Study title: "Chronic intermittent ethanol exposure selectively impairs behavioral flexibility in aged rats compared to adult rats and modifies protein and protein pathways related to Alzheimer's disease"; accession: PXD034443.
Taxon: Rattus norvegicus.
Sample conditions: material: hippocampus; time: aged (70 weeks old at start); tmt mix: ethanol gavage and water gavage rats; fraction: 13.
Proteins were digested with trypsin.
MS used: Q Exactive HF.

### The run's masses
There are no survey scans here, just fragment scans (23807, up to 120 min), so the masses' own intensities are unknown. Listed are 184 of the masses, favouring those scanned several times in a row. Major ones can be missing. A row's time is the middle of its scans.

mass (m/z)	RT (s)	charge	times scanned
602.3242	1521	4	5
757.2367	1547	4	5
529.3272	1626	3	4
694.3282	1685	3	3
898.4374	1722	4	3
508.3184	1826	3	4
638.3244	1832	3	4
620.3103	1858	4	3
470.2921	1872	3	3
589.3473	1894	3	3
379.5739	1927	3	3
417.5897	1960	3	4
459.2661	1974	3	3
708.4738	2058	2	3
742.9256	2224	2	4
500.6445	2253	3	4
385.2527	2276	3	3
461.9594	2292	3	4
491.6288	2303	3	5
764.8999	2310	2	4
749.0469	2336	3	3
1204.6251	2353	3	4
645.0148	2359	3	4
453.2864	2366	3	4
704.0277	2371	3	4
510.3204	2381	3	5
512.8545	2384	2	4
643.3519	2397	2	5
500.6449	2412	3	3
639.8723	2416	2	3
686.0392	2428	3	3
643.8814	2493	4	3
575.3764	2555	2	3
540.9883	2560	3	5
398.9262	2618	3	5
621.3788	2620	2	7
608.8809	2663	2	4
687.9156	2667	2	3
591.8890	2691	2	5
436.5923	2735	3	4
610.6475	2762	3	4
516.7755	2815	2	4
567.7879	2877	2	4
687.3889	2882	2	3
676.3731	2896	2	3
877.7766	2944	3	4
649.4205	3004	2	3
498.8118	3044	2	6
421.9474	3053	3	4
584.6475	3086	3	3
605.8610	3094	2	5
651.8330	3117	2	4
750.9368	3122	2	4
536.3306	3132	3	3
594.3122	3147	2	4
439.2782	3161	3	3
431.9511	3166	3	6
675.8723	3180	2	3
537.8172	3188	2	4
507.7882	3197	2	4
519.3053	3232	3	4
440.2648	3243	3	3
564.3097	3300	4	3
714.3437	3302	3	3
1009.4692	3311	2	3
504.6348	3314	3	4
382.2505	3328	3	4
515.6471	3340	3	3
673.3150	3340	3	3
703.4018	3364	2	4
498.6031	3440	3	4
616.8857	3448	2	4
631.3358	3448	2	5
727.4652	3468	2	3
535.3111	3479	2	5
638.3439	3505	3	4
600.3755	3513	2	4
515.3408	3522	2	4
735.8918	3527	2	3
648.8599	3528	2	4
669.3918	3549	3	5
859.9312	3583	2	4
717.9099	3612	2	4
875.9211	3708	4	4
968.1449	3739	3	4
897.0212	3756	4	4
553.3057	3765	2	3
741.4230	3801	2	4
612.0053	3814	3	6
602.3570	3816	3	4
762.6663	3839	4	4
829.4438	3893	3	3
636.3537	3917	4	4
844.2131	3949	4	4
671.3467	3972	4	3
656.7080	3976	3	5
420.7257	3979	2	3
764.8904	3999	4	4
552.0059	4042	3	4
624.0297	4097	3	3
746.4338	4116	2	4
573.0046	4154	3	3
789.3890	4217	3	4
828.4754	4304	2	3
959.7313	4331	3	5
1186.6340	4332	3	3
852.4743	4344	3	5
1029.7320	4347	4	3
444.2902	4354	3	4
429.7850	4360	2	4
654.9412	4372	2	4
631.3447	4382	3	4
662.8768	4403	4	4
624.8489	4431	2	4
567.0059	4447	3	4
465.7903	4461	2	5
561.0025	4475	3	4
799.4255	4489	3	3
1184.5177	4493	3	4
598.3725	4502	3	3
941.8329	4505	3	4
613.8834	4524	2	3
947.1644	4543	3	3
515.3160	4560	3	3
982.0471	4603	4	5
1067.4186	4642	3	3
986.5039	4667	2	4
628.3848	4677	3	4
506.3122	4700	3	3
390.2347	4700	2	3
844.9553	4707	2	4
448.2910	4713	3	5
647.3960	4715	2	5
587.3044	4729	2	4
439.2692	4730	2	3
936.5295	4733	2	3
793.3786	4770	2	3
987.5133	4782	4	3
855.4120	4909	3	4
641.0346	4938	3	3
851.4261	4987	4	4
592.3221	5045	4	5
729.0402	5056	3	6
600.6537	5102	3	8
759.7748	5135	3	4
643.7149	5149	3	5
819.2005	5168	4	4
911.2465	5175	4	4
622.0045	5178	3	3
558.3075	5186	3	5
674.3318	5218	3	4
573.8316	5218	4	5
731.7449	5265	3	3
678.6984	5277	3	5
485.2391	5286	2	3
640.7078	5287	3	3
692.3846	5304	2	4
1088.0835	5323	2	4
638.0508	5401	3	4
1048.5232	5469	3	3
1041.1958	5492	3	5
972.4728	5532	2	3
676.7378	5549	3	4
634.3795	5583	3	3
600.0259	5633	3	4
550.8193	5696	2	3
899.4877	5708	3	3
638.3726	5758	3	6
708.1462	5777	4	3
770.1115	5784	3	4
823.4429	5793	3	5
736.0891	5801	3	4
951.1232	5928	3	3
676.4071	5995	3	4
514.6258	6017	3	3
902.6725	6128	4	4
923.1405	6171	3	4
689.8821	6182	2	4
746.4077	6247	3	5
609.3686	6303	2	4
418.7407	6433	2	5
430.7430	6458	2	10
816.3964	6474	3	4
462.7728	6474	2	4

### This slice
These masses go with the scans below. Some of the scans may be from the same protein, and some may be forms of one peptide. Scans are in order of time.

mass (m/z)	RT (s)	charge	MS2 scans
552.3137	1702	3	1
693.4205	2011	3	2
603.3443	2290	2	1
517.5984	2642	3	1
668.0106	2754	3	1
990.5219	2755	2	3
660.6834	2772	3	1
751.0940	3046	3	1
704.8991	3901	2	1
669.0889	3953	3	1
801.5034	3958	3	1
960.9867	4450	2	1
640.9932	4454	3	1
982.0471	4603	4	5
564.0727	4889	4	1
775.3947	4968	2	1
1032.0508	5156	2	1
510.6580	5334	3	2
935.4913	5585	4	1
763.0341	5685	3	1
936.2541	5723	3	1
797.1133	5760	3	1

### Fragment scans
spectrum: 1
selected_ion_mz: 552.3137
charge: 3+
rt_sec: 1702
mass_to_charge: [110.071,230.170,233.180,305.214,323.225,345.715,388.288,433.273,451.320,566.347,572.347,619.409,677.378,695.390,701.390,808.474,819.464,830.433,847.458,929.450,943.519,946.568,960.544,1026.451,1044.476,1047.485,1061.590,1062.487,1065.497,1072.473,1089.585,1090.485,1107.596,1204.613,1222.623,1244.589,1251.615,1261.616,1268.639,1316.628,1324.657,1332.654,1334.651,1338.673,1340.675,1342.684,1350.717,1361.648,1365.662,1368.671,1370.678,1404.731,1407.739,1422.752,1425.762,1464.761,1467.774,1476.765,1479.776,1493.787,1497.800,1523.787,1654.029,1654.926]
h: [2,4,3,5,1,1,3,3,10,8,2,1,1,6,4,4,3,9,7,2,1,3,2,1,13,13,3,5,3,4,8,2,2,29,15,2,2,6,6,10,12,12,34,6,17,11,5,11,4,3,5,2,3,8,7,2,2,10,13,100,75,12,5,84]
Assignment: [+304.2071]-QREELEDK[+304.2071]
Probability: 0.90
From: ProSAPiP1 protein, isoform CRA_a (Prosapip1, A6HQA3)
Identified fragments:
* 305.214 = tag ion
* 433.273 = b(1)
* 451.320 = y(1)
* 566.347 = y(2)
* 572.347 = b(2)-NH3
* 677.378 = y(3)-H2O
* 695.390 = y(3)
* 701.390 = b(3)-NH3
* 808.474 = y(4)
* 819.464 = a(4)
* 830.433 = b(4)-NH3
* 847.458 = b(4)
* 943.519 = b(5)-NH3
* 960.544 = b(5)
* 1061.590 = a(6)
* 1089.585 = b(6)
* 1204.613 = b(7)
* 1654.926 = parent

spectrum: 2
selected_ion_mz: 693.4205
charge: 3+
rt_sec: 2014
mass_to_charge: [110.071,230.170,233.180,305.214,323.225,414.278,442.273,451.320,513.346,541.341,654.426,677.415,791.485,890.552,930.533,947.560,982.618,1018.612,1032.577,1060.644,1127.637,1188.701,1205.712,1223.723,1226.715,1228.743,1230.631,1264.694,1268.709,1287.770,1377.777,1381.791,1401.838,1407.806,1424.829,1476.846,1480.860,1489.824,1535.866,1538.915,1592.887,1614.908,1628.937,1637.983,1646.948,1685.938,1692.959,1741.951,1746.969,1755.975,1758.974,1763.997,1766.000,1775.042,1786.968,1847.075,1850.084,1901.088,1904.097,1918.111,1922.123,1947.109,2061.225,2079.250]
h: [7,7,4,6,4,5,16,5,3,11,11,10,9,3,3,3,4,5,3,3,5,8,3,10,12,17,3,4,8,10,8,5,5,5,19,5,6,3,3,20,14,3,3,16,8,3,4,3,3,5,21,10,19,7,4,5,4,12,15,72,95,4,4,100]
Assignment: [+304.2071]-HVLHVQLNRPEK[+304.2071]
Probability: 0.99
From: Delta(3,5)-Delta(2,4)-dienoyl-CoA isomerase, mitochondrial (Ech1, Q62651)
Identified fragments:
* 110.071 = H immonium
* 305.214 = tag ion
* 414.278 = a(1)
* 442.273 = b(1)
* 451.320 = y(1)
* 513.346 = a(2)
* 541.341 = b(2)
* 654.426 = b(3)
* 677.415 = y(3)
* 791.485 = b(4)
* 890.552 = b(5)
* 930.533 = y(5)-NH3
* 947.560 = y(5)
* 1018.612 = b(6)
* 1060.644 = y(6)
* 1188.701 = y(7)
* 1287.770 = y(8)
* 1401.838 = b(9)
* 1407.806 = y(9)-NH3
* 1424.829 = y(9)

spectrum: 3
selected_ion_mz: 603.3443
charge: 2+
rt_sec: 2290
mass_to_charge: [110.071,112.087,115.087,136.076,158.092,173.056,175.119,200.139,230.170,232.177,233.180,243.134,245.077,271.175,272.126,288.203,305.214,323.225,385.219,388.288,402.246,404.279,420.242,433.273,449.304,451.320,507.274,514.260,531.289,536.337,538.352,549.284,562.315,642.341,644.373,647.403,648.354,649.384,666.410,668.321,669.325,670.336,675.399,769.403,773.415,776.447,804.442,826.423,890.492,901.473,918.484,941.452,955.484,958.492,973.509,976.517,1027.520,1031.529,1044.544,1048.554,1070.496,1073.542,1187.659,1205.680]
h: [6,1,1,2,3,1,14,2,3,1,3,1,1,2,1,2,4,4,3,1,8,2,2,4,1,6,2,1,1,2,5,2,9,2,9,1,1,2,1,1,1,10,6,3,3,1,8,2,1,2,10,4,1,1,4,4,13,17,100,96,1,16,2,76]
Assignment: [+304.2071]-QELENIR
Probability: 0.90
Alternative assignments: [+304.2071]-QELENLR [0.10]
The sequence fits with Ile and with Leu.
From: Cytohesin-1 (Cyth1, P97694) (or a close relative)
Identified fragments, taking the likeliest candidate:
* 112.087 = R-NH3 immonium
* 158.092 = y(1)-NH3
* 175.119 = y(1)
* 271.175 = y(2)-NH3
* 288.203 = y(2)
* 305.214 = tag ion
* 385.219 = y(3)-NH3
* 402.246 = y(3)
* 433.273 = b(1)
* 514.260 = y(4)-NH3
* 531.289 = y(4)
* 562.315 = b(2)
* 644.373 = y(5)
* 647.403 = a(3)
* 675.399 = b(3)
* 773.415 = y(6)
* 776.447 = a(4)
* 804.442 = b(4)
* 890.492 = a(5)
* 918.484 = b(5)
* 1205.680 = parent

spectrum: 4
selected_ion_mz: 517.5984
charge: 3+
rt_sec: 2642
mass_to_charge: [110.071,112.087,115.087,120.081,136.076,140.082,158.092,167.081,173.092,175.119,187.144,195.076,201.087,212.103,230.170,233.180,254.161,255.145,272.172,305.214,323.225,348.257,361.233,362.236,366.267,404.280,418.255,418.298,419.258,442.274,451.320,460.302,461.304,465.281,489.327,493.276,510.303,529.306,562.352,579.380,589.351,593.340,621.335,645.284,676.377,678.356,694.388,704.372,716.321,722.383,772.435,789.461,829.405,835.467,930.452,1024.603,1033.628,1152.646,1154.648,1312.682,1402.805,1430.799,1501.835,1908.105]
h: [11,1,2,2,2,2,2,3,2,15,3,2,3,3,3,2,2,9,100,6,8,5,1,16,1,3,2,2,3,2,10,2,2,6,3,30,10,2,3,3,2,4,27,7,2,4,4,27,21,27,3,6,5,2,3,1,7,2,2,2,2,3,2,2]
Assignment: [+304.2071]-GMQTLAEEDPR
Probability: 0.99
From: non-specific serine/threonine protein kinase (Ttbk1, A0A8I5ZQS3)
Identified fragments:
* 112.087 = R-NH3 immonium
* 158.092 = y(1)-NH3
* 173.092 = internal AE-CO
* 175.119 = y(1)
* 201.087 = internal AE
* 254.161 = y(2)-H2O
* 255.145 = y(2)-NH3
* 272.172 = y(2)
* 305.214 = tag ion
* 362.236 = b(1)
* 465.281 = a(2)
* 493.276 = b(2)
* 593.340 = a(3)
* 621.335 = b(3)
* 645.284 = y(5)
* 694.388 = a(4)
* 704.372 = b(4)-H2O
* 716.321 = y(6)
* 722.383 = b(4)
* 829.405 = y(7)
* 835.467 = b(5)
* 930.452 = y(8)

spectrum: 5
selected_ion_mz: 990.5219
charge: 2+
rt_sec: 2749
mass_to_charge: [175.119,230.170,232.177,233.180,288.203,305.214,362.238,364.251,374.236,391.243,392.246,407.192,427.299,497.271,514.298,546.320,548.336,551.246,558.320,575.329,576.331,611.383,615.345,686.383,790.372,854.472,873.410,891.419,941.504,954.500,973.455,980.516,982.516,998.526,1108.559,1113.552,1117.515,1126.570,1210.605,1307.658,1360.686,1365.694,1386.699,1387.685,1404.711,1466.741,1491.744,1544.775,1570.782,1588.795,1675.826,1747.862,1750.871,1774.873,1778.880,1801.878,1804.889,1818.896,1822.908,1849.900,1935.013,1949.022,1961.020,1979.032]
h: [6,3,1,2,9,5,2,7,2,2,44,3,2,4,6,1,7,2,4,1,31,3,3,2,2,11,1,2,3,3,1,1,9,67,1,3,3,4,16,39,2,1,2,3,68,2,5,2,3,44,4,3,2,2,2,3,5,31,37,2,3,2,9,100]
Assignment: [+304.2071]-SPSPPPDGSPAATPEIR
Probability: 0.99
From: Myc box-dependent-interacting protein 1 (Bin1, O08839)
Identified fragments:
* 175.119 = y(1)
* 288.203 = y(2)
* 305.214 = tag ion
* 364.251 = a(1)
* 392.246 = b(1)
* 407.192 = internal PPPD
* 497.271 = y(4)-NH3
* 514.298 = y(4)
* 548.336 = a(3)
* 551.246 = internal PPPDGS
* 558.320 = b(3)-H2O
* 576.331 = b(3)
* 615.345 = y(5)
* 686.383 = y(6)
* 854.472 = y(8)
* 941.504 = y(9)
* 980.516 = y(10)-H2O
* 982.516 = b(7)
* 998.526 = y(10)
* 1108.559 = b(9)-H2O
* 1113.552 = y(11)
* 1126.570 = b(9)
* 1210.605 = y(12)
* 1307.658 = y(13)
* 1365.694 = b(12)
* 1386.699 = y(14)-H2O
* 1387.685 = y(14)-NH3
* 1404.711 = y(14)
* 1466.741 = b(13)
* 1491.744 = y(15)
* 1570.782 = y(16)-H2O
* 1588.795 = y(16)

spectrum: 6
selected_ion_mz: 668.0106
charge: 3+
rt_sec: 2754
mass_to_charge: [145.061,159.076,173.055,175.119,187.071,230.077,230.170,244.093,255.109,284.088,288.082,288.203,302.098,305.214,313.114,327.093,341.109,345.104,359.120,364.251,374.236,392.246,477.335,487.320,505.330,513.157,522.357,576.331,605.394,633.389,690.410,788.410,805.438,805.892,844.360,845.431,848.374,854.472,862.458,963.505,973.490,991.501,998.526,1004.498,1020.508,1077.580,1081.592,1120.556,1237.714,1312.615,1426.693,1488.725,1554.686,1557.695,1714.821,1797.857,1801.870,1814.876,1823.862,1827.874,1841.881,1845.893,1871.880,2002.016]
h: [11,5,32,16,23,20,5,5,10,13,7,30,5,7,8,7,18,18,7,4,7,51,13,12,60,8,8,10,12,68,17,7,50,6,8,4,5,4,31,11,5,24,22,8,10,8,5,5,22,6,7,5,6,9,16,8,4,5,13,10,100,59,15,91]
Assignment: [+304.2071]-SPSPPPDGSPAATPEIR plus a sodium ion in place of a proton (+21.982 Da), site not determined
Probability: 0.40
From: Myc box-dependent-interacting protein 1 (Bin1, O08839), if the peptide is right
Identified fragments:
* 175.119 = y(1)
* 288.203 = y(2)
* 305.214 = tag ion
* 364.251 = a(1)
* 392.246 = b(1)
* 576.331 = b(3)
* 805.892 = y(16)++
* 854.472 = y(8)
* 998.526 = y(10)
* 1004.498 = b(7)
* 1312.615 = y(13)-NH3
* 1426.693 = y(14)
* 1488.725 = b(13)
* 1714.821 = b(15)
* 2002.016 = parent

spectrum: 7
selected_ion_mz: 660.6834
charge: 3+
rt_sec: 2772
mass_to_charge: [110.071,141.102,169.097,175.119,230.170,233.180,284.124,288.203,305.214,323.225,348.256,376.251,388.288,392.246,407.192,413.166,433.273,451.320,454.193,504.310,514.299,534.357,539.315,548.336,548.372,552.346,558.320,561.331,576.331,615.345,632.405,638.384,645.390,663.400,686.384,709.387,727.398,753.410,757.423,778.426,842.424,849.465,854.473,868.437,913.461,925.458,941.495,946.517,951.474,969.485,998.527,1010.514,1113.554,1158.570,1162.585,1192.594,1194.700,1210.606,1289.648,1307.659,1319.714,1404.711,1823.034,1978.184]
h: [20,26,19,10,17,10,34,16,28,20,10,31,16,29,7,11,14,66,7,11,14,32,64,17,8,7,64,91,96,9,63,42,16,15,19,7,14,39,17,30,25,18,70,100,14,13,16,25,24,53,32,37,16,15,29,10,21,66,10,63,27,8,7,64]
Same neutral mass as scan 5, at another charge and at about the same time. The peaks in common include that scan's y(5), y(6), y(8), y(10), y(11), y(12), y(13) and y(14).
Assignment: [+304.2071]-SPSPPPDGSPAATPEIR
Probability: 0.99
From: Myc box-dependent-interacting protein 1 (Bin1, O08839)
Identified fragments:
* 175.119 = y(1)
* 288.203 = y(2)
* 305.214 = tag ion
* 392.246 = b(1)
* 407.192 = internal PPPD
* 454.193 = internal PPDGS
* 514.299 = y(4)
* 548.336 = a(3)
* 558.320 = b(3)-H2O
* 576.331 = b(3)
* 615.345 = y(5)
* 686.384 = y(6)
* 757.423 = y(7)
* 854.473 = y(8)
* 998.527 = y(10)
* 1113.554 = y(11)
* 1192.594 = y(12)-H2O
* 1210.606 = y(12)
* 1289.648 = y(13)-H2O
* 1307.659 = y(13)
* 1404.711 = y(14)

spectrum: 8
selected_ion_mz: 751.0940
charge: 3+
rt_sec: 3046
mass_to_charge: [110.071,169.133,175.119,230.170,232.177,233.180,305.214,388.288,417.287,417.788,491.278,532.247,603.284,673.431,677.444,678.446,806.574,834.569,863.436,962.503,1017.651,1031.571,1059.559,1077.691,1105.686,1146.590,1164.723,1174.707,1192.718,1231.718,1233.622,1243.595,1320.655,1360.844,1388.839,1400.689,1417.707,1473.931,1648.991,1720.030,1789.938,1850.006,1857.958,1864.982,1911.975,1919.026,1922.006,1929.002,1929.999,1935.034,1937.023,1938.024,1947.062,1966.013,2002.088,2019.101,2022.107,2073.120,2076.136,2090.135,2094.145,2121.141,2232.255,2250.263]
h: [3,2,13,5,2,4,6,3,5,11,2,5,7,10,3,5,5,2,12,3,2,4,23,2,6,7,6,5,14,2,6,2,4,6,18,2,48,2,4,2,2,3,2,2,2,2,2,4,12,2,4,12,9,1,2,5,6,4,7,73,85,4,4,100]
Assignment: [+304.2071]-PK[+304.2071]PSSSPVIFAGGQDR
Probability: 0.99
From: a variant or close relative of Poly(rC) binding protein 1 (Pcbp1, A0A8I6AH91)
Identified fragments:
* 175.119 = y(1)
* 305.214 = tag ion
* 417.788 = b(2)++
* 532.247 = y(5)
* 603.284 = y(6)
* 806.574 = a(2)
* 834.569 = b(2)
* 863.436 = y(8)
* 962.503 = y(9)
* 1059.559 = y(10)
* 1077.691 = a(5)
* 1105.686 = b(5)
* 1146.590 = y(11)
* 1164.723 = a(6)
* 1174.707 = b(6)-H2O
* 1192.718 = b(6)
* 1233.622 = y(12)
* 1320.655 = y(13)
* 1360.844 = a(8)
* 1388.839 = b(8)
* 1400.689 = y(14)-NH3
* 1417.707 = y(14)
* 1648.991 = b(10)
* 1720.030 = b(11)
* 1850.006 = y(15)

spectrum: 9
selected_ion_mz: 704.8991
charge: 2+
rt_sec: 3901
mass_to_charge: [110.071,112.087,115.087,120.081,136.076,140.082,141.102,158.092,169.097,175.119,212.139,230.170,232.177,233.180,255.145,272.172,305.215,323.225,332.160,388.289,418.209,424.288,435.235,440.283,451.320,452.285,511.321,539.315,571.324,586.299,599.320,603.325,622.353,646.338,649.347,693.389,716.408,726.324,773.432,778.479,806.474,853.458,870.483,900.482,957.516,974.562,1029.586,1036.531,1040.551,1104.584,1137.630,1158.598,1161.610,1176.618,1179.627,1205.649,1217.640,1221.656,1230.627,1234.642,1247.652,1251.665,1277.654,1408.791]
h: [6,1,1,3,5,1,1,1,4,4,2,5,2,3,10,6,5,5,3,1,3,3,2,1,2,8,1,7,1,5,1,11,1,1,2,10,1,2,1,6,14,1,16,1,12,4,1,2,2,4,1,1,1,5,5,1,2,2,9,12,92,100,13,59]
Assignment: [+304.2071]-FSPGIPAYPR
Probability: 0.99
From: Coenzyme Q-binding protein COQ10 homolog B, mitochondrial (Coq10a, A0A0G2JYY6)
Identified fragments:
* 112.087 = R-NH3 immonium
* 120.081 = F immonium
* 136.076 = Y immonium
* 158.092 = y(1)-NH3
* 175.119 = y(1)
* 255.145 = y(2)-NH3
* 272.172 = y(2)
* 305.215 = tag ion
* 332.160 = internal PAY
* 418.209 = y(3)-NH3
* 424.288 = a(1)
* 435.235 = y(3)
* 452.285 = b(1)
* 511.321 = a(2)
* 539.315 = b(2)
* 586.299 = y(5)-NH3
* 599.320 = internal PGIPAY
* 603.325 = y(5)
* 693.389 = b(4)
* 716.408 = y(6)
* 773.432 = y(7)
* 778.479 = a(5)
* 806.474 = b(5)
* 853.458 = y(8)-NH3
* 870.483 = y(8)
* 957.516 = y(9)
* 974.562 = b(7)
* 1137.630 = b(8)
* 1408.791 = parent

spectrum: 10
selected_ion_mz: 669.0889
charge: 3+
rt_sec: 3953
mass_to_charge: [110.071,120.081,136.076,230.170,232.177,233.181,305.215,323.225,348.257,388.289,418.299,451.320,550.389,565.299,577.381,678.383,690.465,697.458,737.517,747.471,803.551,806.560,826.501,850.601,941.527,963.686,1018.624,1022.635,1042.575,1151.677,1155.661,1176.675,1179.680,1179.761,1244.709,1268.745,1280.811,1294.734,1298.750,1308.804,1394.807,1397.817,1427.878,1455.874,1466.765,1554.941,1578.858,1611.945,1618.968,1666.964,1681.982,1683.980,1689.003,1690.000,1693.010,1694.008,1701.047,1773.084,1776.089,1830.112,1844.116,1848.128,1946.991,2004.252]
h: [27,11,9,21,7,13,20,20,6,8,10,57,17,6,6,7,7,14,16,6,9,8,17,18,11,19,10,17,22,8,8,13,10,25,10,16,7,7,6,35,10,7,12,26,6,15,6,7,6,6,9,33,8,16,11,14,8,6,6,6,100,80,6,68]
Assignment: [+304.2071]-K[+304.2071]LITDEFVK[+304.2071]
Probability: 0.99
From: a variant or close relative of Melanoma-associated antigen D1 (Maged1, Q9ES73)
Identified fragments:
* 120.081 = F immonium
* 305.215 = tag ion
* 451.320 = y(1)
* 550.389 = y(2)
* 697.458 = y(3)
* 737.517 = b(1)
* 826.501 = y(4)
* 850.601 = b(2)
* 941.527 = y(5)
* 963.686 = b(3)
* 1042.575 = y(6)
* 1155.661 = y(7)
* 1179.761 = b(5)
* 1268.745 = y(8)
* 1280.811 = a(6)
* 1308.804 = b(6)
* 1427.878 = a(7)
* 1455.874 = b(7)
* 1554.941 = b(8)

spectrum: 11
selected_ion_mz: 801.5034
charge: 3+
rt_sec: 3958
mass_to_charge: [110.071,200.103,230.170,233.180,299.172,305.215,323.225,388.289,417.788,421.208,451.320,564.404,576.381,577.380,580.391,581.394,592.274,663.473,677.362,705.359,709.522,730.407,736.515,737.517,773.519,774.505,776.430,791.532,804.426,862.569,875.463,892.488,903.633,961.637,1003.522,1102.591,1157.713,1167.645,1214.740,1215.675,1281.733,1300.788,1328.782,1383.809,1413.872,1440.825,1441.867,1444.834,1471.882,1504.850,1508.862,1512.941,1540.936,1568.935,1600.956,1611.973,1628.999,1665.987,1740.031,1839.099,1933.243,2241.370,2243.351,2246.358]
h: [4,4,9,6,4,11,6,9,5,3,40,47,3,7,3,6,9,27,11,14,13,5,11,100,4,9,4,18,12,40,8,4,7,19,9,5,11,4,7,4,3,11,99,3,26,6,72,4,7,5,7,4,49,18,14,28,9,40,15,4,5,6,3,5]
Assignment: [+304.2071]-K[+304.2071]PPPEGNIVAQVIK[+304.2071]
Probability: 0.99
From: Solute carrier family 15 member 2 (Slc15a2, Q63424)
Identified fragments:
* 200.103 = internal AQ
* 299.172 = internal VAQ
* 305.215 = tag ion
* 417.788 = b(2)++
* 421.208 = internal PPPE
* 451.320 = y(1)
* 564.404 = y(2)
* 592.274 = internal PPPEGN
* 663.473 = y(3)
* 709.522 = a(1)
* 737.517 = b(1)
* 773.519 = y(4)-H2O
* 774.505 = y(4)-NH3
* 791.532 = y(4)
* 862.569 = y(5)
* 903.633 = a(3)
* 961.637 = y(6)
* 1157.713 = b(5)
* 1214.740 = b(6)
* 1300.788 = a(7)
* 1328.782 = b(7)
* 1413.872 = a(8)
* 1441.867 = b(8)
* 1471.882 = y(11)
* 1512.941 = a(9)
* 1540.936 = b(9)
* 1568.935 = y(12)
* 1611.973 = b(10)
* 1665.987 = y(13)
* 1740.031 = b(11)
* 1839.099 = b(12)

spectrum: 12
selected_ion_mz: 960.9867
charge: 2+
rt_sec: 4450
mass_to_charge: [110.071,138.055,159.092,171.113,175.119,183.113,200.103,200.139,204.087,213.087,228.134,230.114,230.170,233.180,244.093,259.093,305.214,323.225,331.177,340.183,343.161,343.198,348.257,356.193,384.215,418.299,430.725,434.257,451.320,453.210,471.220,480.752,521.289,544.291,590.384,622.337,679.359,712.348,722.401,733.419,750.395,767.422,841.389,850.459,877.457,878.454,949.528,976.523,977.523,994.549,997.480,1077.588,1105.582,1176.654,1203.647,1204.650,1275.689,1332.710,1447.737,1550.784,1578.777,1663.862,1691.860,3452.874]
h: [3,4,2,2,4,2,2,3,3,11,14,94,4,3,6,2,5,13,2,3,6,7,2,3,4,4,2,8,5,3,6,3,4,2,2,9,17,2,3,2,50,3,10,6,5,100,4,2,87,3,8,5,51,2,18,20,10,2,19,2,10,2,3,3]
Assignment: [+304.2071]-ESTGAQVQVAGDMLPN
Probability: 0.99
From: Poly(rC) binding protein 1 (Pcbp1, A0A8I6AH91)
Identified fragments:
* 171.113 = internal VA
* 200.103 = internal AQ
* 200.139 = internal QV-CO
* 213.087 = y(2)-NH3
* 228.134 = internal QV
* 230.114 = y(2)
* 244.093 = internal AGD
* 305.214 = tag ion
* 343.161 = internal VAGD
* 343.198 = y(3)
* 356.193 = internal QVQ
* 434.257 = b(1)
* 521.289 = b(2)
* 622.337 = b(3)
* 679.359 = b(4)
* 722.401 = a(5)
* 750.395 = b(5)
* 850.459 = a(6)
* 878.454 = b(6)
* 949.528 = a(7)
* 977.523 = b(7)
* 1077.588 = a(8)
* 1105.582 = b(8)
* 1176.654 = a(9)
* 1204.650 = b(9)
* 1275.689 = b(10)
* 1332.710 = b(11)
* 1447.737 = b(12)
* 1550.784 = a(13)
* 1578.777 = b(13)
* 1663.862 = a(14)
* 1691.860 = b(14)

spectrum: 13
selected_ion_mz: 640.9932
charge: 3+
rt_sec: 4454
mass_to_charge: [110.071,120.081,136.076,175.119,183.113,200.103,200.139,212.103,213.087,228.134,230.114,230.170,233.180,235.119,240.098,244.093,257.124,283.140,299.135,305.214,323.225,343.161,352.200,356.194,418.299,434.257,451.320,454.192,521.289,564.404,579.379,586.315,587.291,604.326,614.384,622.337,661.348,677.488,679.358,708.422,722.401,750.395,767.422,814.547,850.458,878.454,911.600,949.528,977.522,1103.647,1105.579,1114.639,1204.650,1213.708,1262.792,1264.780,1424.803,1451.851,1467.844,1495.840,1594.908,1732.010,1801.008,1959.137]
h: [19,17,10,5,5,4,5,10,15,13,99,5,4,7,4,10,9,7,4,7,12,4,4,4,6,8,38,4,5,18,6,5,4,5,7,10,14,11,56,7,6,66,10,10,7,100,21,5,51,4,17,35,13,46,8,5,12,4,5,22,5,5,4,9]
The same neutral mass as scan 12, at another charge and at about the same time. Shared peaks include that scan's b(3), b(4), b(5), b(6), b(7), b(8), b(9) and y(2).
Assignment: [+304.2071]-ESTGAQVQVAGDMLPN
Probability: 0.99
From: Poly(rC) binding protein 1 (Pcbp1, A0A8I6AH91)
Identified fragments:
* 200.103 = internal AQ
* 200.139 = internal QV-CO
* 212.103 = y(2)-H2O
* 213.087 = y(2)-NH3
* 228.134 = internal QV
* 230.114 = y(2)
* 244.093 = internal AGD
* 257.124 = internal GAQ
* 305.214 = tag ion
* 343.161 = internal VAGD
* 356.194 = internal QVQ
* 434.257 = b(1)
* 521.289 = b(2)
* 604.326 = b(3)-H2O
* 622.337 = b(3)
* 661.348 = b(4)-H2O
* 679.358 = b(4)
* 722.401 = a(5)
* 750.395 = b(5)
* 850.458 = a(6)
* 878.454 = b(6)
* 949.528 = a(7)
* 977.522 = b(7)
* 1105.579 = b(8)
* 1204.650 = b(9)

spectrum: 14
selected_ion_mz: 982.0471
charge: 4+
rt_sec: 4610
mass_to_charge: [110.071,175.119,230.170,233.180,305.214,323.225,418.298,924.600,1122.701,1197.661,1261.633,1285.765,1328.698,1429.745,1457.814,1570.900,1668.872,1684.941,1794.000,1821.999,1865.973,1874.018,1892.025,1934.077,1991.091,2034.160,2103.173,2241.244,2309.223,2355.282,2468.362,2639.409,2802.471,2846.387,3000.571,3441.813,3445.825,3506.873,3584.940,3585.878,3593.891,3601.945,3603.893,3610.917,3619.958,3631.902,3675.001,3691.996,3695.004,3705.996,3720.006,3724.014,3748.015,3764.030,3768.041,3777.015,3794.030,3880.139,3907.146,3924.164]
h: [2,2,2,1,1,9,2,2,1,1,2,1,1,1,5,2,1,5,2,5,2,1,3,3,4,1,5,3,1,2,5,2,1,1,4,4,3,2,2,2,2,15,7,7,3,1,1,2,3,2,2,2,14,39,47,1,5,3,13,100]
Assignment: not identified

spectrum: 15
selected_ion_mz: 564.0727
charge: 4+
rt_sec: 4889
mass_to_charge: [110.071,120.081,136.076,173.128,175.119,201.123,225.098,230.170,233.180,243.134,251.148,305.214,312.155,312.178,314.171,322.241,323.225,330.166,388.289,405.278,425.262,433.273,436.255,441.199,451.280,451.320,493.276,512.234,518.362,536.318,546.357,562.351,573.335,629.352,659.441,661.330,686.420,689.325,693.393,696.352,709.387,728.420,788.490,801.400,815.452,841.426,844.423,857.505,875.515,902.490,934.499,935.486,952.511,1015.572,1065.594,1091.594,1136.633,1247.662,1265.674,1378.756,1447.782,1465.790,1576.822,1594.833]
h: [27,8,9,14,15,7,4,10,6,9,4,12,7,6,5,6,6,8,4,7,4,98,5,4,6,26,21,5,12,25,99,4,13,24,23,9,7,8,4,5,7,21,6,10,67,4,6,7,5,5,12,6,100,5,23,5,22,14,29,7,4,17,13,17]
Assignment: [+304.2071]-QILESIEAIHSVGFLHR
Probability: 0.99
From: non-specific serine/threonine protein kinase (Ttbk1, A0A8I5ZQS3)
Identified fragments:
* 110.071 = H immonium
* 120.081 = F immonium
* 173.128 = internal SI-CO
* 175.119 = y(1)
* 201.123 = internal SI
* 225.098 = internal HS
* 243.134 = internal LE
* 251.148 = internal IH
* 305.214 = tag ion
* 312.155 = internal LES-H2O
* 312.178 = y(2)
* 314.171 = internal IEA
* 330.166 = internal LES
* 405.278 = a(1)
* 425.262 = y(3)
* 433.273 = b(1)
* 518.362 = a(2)
* 546.357 = b(2)
* 629.352 = y(5)
* 659.441 = b(3)
* 728.420 = y(6)
* 788.490 = b(4)
* 815.452 = y(7)
* 857.505 = b(5)-H2O
* 875.515 = b(5)
* 902.490 = y(16)-NH3++
* 934.499 = y(8)-H2O
* 935.486 = y(8)-NH3
* 952.511 = y(8)
* 1065.594 = y(9)
* 1136.633 = y(10)
* 1247.662 = y(11)-H2O
* 1265.674 = y(11)
* 1378.756 = y(12)
* 1447.782 = y(13)-H2O
* 1465.790 = y(13)
* 1576.822 = y(14)-H2O
* 1594.833 = y(14)

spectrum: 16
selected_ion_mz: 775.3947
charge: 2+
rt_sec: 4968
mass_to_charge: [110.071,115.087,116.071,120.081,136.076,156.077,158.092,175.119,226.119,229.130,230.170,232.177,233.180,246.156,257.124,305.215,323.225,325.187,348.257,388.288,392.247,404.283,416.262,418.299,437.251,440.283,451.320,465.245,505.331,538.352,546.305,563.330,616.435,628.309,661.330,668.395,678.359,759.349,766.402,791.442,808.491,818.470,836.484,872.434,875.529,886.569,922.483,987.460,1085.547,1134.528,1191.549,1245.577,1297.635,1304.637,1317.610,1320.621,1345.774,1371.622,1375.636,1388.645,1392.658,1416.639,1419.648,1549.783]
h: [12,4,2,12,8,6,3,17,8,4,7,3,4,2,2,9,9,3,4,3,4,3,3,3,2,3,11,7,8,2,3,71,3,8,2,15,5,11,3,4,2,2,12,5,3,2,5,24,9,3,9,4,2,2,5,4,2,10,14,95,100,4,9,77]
Assignment: [+304.2071]-C[+57.0215]YMLDFGLAR
Probability: 0.99
From: non-specific serine/threonine protein kinase (Ttbk1, A0A8I5ZQS3)
Identified fragments:
* 120.081 = F immonium
* 136.076 = Y immonium
* 158.092 = y(1)-NH3
* 175.119 = y(1)
* 229.130 = y(2)-NH3
* 246.156 = y(2)
* 305.215 = tag ion
* 416.262 = y(4)
* 437.251 = a(1)
* 465.245 = b(1)
* 546.305 = y(5)-NH3
* 563.330 = y(5)
* 628.309 = b(2)
* 661.330 = y(6)-NH3
* 678.359 = y(6)
* 759.349 = b(3)
* 791.442 = y(7)
* 872.434 = b(4)
* 922.483 = y(8)
* 987.460 = b(5)
* 1085.547 = y(9)
* 1134.528 = b(6)
* 1191.549 = b(7)
* 1304.637 = b(8)
* 1549.783 = parent

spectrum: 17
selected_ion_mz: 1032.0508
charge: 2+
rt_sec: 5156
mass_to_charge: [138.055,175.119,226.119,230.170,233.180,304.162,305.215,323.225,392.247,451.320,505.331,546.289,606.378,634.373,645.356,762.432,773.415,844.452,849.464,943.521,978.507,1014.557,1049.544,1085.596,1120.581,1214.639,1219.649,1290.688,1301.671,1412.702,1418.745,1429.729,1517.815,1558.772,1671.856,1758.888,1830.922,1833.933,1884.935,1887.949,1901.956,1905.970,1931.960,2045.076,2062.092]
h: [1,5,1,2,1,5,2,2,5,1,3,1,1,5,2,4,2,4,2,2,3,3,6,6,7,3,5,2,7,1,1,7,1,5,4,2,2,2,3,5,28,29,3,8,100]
Assignment: [+304.2071]-SLEQSEAAVAQVLEER
Probability: 0.99
From: ProSAPiP1 protein, isoform CRA_a (Prosapip1, A6HQA3)
Identified fragments:
* 175.119 = y(1)
* 304.162 = y(2)
* 305.215 = tag ion
* 392.247 = b(1)
* 505.331 = b(2)
* 546.289 = y(4)
* 606.378 = a(3)
* 634.373 = b(3)
* 645.356 = y(5)
* 762.432 = b(4)
* 773.415 = y(6)
* 844.452 = y(7)
* 849.464 = b(5)
* 943.521 = y(8)
* 978.507 = b(6)
* 1014.557 = y(9)
* 1049.544 = b(7)
* 1085.596 = y(10)
* 1120.581 = b(8)
* 1214.639 = y(11)
* 1219.649 = b(9)
* 1290.688 = b(10)
* 1301.671 = y(12)
* 1412.702 = y(13)-NH3
* 1418.745 = b(11)
* 1429.729 = y(13)
* 1517.815 = b(12)
* 1558.772 = y(14)
* 1671.856 = y(15)

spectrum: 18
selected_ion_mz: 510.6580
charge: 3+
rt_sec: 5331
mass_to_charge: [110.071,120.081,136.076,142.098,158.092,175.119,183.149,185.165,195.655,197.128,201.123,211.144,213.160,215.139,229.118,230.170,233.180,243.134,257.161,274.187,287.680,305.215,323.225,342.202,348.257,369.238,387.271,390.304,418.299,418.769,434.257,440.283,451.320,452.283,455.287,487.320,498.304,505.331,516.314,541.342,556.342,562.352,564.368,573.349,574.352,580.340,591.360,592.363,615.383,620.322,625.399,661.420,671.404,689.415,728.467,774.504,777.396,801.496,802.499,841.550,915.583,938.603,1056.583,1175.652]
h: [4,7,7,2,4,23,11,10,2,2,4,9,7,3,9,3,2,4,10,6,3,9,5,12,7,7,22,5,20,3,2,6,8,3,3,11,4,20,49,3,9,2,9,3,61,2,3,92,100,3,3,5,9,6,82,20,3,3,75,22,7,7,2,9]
Assignment: [+304.2071]-LSSPLIVEIVR
Probability: 0.99
From: Leucine zipper like post translational regulator 1 (Lztr1, A0ABZ3NNP9)
Identified fragments:
* 158.092 = y(1)-NH3
* 175.119 = y(1)
* 183.149 = internal PL-CO
* 185.165 = internal IV-CO
* 201.123 = internal VE-CO
* 211.144 = internal PL
* 213.160 = internal IV
* 215.139 = internal EI-CO
* 229.118 = internal VE
* 243.134 = internal EI
* 257.161 = y(2)-NH3
* 274.187 = y(2)
* 305.215 = tag ion
* 342.202 = internal IVE
* 387.271 = y(3)
* 390.304 = a(1)
* 418.299 = b(1)
* 455.287 = internal LIVE
* 487.320 = b(2)-H2O
* 498.304 = y(4)-H2O
* 505.331 = b(2)
* 516.314 = y(4)
* 564.368 = a(3)
* 574.352 = b(3)-H2O
* 592.363 = b(3)
* 615.383 = y(5)
* 661.420 = a(4)
* 671.404 = b(4)-H2O
* 689.415 = b(4)
* 728.467 = y(6)
* 774.504 = a(5)
* 802.499 = b(5)
* 841.550 = y(7)
* 915.583 = b(6)
* 938.603 = y(8)

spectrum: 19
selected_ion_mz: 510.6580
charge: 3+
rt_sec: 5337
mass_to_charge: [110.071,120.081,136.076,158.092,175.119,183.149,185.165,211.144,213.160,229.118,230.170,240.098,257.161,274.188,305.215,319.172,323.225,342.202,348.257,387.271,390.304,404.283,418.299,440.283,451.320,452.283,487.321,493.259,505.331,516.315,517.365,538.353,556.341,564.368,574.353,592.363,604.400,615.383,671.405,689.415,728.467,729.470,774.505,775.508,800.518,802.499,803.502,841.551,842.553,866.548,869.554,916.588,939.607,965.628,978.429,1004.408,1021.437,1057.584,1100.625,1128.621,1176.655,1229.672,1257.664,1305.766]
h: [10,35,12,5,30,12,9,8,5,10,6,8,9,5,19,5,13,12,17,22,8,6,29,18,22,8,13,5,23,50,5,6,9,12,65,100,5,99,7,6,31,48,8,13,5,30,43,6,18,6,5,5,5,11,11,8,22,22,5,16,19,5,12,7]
Same precursor as scan 18 and at about the same time. The peaks in common include scan 18's b(5), y(1), y(2), y(3), y(4), y(5), y(6) and y(7).
Assignment: [+304.2071]-LSSPLIVEIVR
Probability: 0.99
From: Leucine zipper like post translational regulator 1 (Lztr1, A0ABZ3NNP9)
Identified fragments:
* 158.092 = y(1)-NH3
* 175.119 = y(1)
* 183.149 = internal PL-CO
* 185.165 = internal IV-CO
* 211.144 = internal PL
* 213.160 = internal IV
* 229.118 = internal VE
* 257.161 = y(2)-NH3
* 274.188 = y(2)
* 305.215 = tag ion
* 342.202 = internal IVE
* 387.271 = y(3)
* 390.304 = a(1)
* 418.299 = b(1)
* 487.321 = b(2)-H2O
* 505.331 = b(2)
* 516.315 = y(4)
* 564.368 = a(3)
* 574.353 = b(3)-H2O
* 592.363 = b(3)
* 615.383 = y(5)
* 671.405 = b(4)-H2O
* 689.415 = b(4)
* 728.467 = y(6)
* 774.505 = a(5)
* 802.499 = b(5)
* 841.551 = y(7)

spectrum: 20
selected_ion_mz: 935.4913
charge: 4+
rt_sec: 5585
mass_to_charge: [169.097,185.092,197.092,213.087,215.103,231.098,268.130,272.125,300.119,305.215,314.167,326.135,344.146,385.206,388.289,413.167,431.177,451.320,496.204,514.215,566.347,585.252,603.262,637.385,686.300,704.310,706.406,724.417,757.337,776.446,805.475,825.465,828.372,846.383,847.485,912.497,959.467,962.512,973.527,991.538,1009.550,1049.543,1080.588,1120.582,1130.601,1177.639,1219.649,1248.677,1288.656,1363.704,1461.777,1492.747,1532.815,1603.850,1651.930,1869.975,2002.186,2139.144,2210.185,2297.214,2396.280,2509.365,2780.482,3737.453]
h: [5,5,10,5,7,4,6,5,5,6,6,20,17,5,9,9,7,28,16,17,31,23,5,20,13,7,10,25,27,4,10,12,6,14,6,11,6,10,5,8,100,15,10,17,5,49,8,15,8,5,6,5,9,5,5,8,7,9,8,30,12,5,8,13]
Assignment: [+42.0106]-ATESTATAAIAAELVSADK[+304.2071]VEDAPAPSTSADK[+304.2071]
Probability: 0.99
From: Nuclear autoantigenic sperm protein (Nasp, Q66HD3)
Identified fragments:
* 169.097 = internal AP
* 185.092 = internal PS
* 197.092 = b(2)-H2O
* 213.087 = internal TE-H2O
* 215.103 = b(2)
* 231.098 = internal TE
* 272.125 = internal AAE
* 305.215 = tag ion
* 326.135 = b(3)-H2O
* 344.146 = b(3)
* 385.206 = internal IAAE
* 413.167 = b(4)-H2O
* 431.177 = b(4)
* 451.320 = y(1)
* 514.215 = b(5)-H2O
* 566.347 = y(2)
* 585.252 = b(6)-H2O
* 603.262 = b(6)
* 637.385 = y(3)
* 686.300 = b(7)-H2O
* 704.310 = b(7)
* 706.406 = y(4)-H2O
* 724.417 = y(4)
* 757.337 = b(8)-H2O
* 776.446 = internal DK[+304.2071]VE
* 825.465 = y(5)
* 828.372 = b(9)-H2O
* 846.383 = b(9)
* 912.497 = y(6)
* 959.467 = b(10)
* 991.538 = y(7)-H2O
* 1009.550 = y(7)
* 1080.588 = y(8)
* 1177.639 = y(9)
* 1248.677 = y(10)
* 1363.704 = y(11)
* 1492.747 = y(12)
* 1869.975 = parent++
* 2139.144 = y(15)
* 2210.185 = y(16)
* 2297.214 = y(17)
* 2396.280 = y(18)
* 2509.365 = y(19)
* 2780.482 = y(22)

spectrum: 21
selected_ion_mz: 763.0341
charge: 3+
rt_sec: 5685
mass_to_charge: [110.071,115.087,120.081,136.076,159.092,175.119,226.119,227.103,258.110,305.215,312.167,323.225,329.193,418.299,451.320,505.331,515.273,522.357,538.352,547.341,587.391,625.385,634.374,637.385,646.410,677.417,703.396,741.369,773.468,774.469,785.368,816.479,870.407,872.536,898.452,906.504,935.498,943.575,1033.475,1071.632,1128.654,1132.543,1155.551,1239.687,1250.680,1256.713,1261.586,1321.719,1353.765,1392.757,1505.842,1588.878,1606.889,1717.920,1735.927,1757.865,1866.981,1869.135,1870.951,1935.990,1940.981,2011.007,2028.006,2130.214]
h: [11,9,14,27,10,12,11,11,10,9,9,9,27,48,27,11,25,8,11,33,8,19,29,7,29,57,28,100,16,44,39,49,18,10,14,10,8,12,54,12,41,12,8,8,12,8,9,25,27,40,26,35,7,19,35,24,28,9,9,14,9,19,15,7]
Assignment: [+304.2071]-LSEC[+47.9847]LQEVYEPEWPGR
Probability: 0.90
From: Myc box-dependent-interacting protein 1 (Bin1, O08839)
Identified fragments:
* 136.076 = Y immonium
* 159.092 = W immonium
* 175.119 = y(1)
* 305.215 = tag ion
* 312.167 = y(3)-NH3
* 329.193 = y(3)
* 418.299 = b(1)
* 505.331 = b(2)
* 515.273 = y(4)
* 634.374 = b(3)
* 741.369 = y(6)
* 785.368 = b(4)
* 870.407 = y(7)
* 898.452 = b(5)
* 1033.475 = y(8)
* 1132.543 = y(9)
* 1155.551 = b(7)
* 1261.586 = y(10)

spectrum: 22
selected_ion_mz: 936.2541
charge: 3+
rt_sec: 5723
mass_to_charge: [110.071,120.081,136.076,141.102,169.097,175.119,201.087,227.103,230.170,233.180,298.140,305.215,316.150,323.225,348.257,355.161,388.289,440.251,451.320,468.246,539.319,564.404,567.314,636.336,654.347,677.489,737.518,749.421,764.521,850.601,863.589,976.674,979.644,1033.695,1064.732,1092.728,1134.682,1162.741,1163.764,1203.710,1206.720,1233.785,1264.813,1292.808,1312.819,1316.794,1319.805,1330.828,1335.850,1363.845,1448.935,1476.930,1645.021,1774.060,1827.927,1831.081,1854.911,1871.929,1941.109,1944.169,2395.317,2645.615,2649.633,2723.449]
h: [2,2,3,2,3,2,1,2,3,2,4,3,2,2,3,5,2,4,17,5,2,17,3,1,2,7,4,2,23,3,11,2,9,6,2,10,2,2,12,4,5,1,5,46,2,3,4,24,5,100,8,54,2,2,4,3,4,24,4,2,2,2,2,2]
Assignment: [+304.2071]-K[+304.2071]IEIAEAIPAEGLVSILK[+304.2071]
Probability: 0.99
From: Consortin, connexin sorting protein (Cnst, A0A8I5ZKG8)
Identified fragments:
* 141.102 = internal PA-CO
* 169.097 = internal PA
* 201.087 = internal AE
* 298.140 = internal PAE
* 305.215 = tag ion
* 355.161 = internal PAEG
* 451.320 = y(1)
* 468.246 = internal PAEGL
* 564.404 = y(2)
* 567.314 = internal PAEGLV
* 677.489 = y(3)
* 737.518 = b(1)
* 764.521 = y(4)
* 850.601 = b(2)
* 863.589 = y(5)
* 976.674 = y(6)
* 979.644 = b(3)
* 1033.695 = y(7)
* 1064.732 = a(4)
* 1092.728 = b(4)
* 1162.741 = y(8)
* 1163.764 = b(5)
* 1233.785 = y(9)
* 1264.813 = a(6)
* 1292.808 = b(6)
* 1312.819 = y(10)-H2O
* 1330.828 = y(10)
* 1335.850 = a(7)
* 1363.845 = b(7)
* 1448.935 = a(8)
* 1476.930 = b(8)
* 1645.021 = b(10)
* 1774.060 = b(11)
* 1831.081 = b(12)
* 1944.169 = b(13)

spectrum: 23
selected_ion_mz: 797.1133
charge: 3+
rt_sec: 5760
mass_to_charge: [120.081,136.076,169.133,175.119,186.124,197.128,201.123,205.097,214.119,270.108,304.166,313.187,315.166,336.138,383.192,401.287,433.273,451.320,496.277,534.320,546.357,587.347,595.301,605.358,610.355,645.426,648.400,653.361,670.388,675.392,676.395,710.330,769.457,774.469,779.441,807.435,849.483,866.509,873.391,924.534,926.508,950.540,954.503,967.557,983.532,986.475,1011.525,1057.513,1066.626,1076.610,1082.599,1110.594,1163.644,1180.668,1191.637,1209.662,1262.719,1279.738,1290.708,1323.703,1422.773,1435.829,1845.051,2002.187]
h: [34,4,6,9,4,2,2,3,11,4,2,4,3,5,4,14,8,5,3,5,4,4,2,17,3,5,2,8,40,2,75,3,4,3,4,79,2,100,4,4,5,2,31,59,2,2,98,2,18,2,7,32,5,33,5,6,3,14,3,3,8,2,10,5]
Assignment: [+304.2071]-QTAAMFGVVNVTPVPGDLLR
Probability: 0.99
From: non-specific serine/threonine protein kinase (Ttbk1, A0A8I5ZQS3)
Identified fragments:
* 120.081 = F immonium
* 169.133 = internal PV-CO
* 175.119 = y(1)
* 186.124 = internal VN-CO
* 197.128 = internal PV
* 201.123 = internal VT
* 205.097 = internal FG
* 214.119 = internal VN
* 270.108 = internal PGD
* 304.166 = internal FGV
* 313.187 = internal VVN
* 315.166 = internal NVT
* 336.138 = internal MFG
* 383.192 = internal PGDL
* 401.287 = y(3)
* 433.273 = b(1)
* 496.277 = internal PGDLL
* 534.320 = b(2)
* 587.347 = b(3)-H2O
* 605.358 = b(3)
* 648.400 = a(4)
* 653.361 = y(6)-NH3
* 670.388 = y(6)
* 676.395 = b(4)
* 769.457 = y(7)
* 779.441 = a(5)
* 807.435 = b(5)
* 849.483 = y(8)-NH3
* 866.509 = y(8)
* 926.508 = a(6)
* 954.503 = b(6)
* 967.557 = y(9)
* 983.532 = a(7)
* 1011.525 = b(7)
* 1066.626 = y(10)
* 1082.599 = a(8)
* 1110.594 = b(8)
* 1163.644 = y(11)-NH3
* 1180.668 = y(11)
* 1209.662 = b(9)
* 1262.719 = y(12)-NH3
* 1279.738 = y(12)
* 1323.703 = b(10)
* 1422.773 = b(11)
* 1435.829 = y(14)

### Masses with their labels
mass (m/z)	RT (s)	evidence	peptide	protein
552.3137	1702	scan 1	[+304.2071]-QREELEDK[+304.2071]	Prosapip1
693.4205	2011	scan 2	[+304.2071]-HVLHVQLNRPEK[+304.2071]	Ech1
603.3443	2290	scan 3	[+304.2071]-QELENIR	Cyth1 (or a close relative)
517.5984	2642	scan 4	[+304.2071]-GMQTLAEEDPR	Ttbk1
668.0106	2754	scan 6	[+304.2071]-SPSPPPDGSPAATPEIR, carrying a sodium ion in place of a proton (+21.982 Da) at an undetermined site (only a guess)	Bin1, if the peptide is right
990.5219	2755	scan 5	[+304.2071]-SPSPPPDGSPAATPEIR	Bin1
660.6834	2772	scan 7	[+304.2071]-SPSPPPDGSPAATPEIR	Bin1
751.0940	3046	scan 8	[+304.2071]-PK[+304.2071]PSSSPVIFAGGQDR	a variant or close relative of Pcbp1
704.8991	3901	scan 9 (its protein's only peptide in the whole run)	[+304.2071]-FSPGIPAYPR	Coq10a (rests on one peptide)
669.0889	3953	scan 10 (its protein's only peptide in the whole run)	[+304.2071]-K[+304.2071]LITDEFVK[+304.2071]	a variant or close relative of Maged1 (rests on one peptide)
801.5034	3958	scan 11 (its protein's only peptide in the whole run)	[+304.2071]-K[+304.2071]PPPEGNIVAQVIK[+304.2071]	Slc15a2 (rests on one peptide)
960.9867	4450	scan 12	[+304.2071]-ESTGAQVQVAGDMLPN	Pcbp1
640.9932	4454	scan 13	[+304.2071]-ESTGAQVQVAGDMLPN	Pcbp1
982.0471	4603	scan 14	unknown	-
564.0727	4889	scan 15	[+304.2071]-QILESIEAIHSVGFLHR	Ttbk1
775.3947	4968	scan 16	[+304.2071]-C[+57.0215]YMLDFGLAR	Ttbk1
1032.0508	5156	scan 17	[+304.2071]-SLEQSEAAVAQVLEER	Prosapip1
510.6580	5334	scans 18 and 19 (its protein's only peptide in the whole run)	[+304.2071]-LSSPLIVEIVR	Lztr1 (rests on one peptide)
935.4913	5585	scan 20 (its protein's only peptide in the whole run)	[+42.0106]-ATESTATAAIAAELVSADK[+304.2071]VEDAPAPSTSADK[+304.2071]	Nasp (rests on one peptide)
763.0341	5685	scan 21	[+304.2071]-LSEC[+47.9847]LQEVYEPEWPGR	Bin1
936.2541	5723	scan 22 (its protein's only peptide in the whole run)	[+304.2071]-K[+304.2071]IEIAEAIPAEGLVSILK[+304.2071]	Cnst (rests on one peptide)
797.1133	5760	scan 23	[+304.2071]-QTAAMFGVVNVTPVPGDLLR	Ttbk1

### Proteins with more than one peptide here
- Scans 1 and 17: 2 peptides of ProSAPiP1 protein, isoform CRA_a (Prosapip1, A6HQA3). These scans cover residues 255-270 and 327-334 of its 587 residues.
- Scans 4, 15, 16 and 23: 4 peptides of non-specific serine/threonine protein kinase (Ttbk1, A0A8I5ZQS3). These scans cover residues 137-153, 172-181, 333-352 and 600-610 of its 1400 residues.
- Scans 5, 7 and 21: 2 peptides of Myc box-dependent-interacting protein 1 (Bin1, O08839). These scans cover residues 82-97 and 296-312 of its 588 residues. Scan 6 may belong here too.
- Scans 8, 12 and 13: 2 peptides of Poly(rC) binding protein 1 (Pcbp1, A0A8I6AH91) or of its close relatives.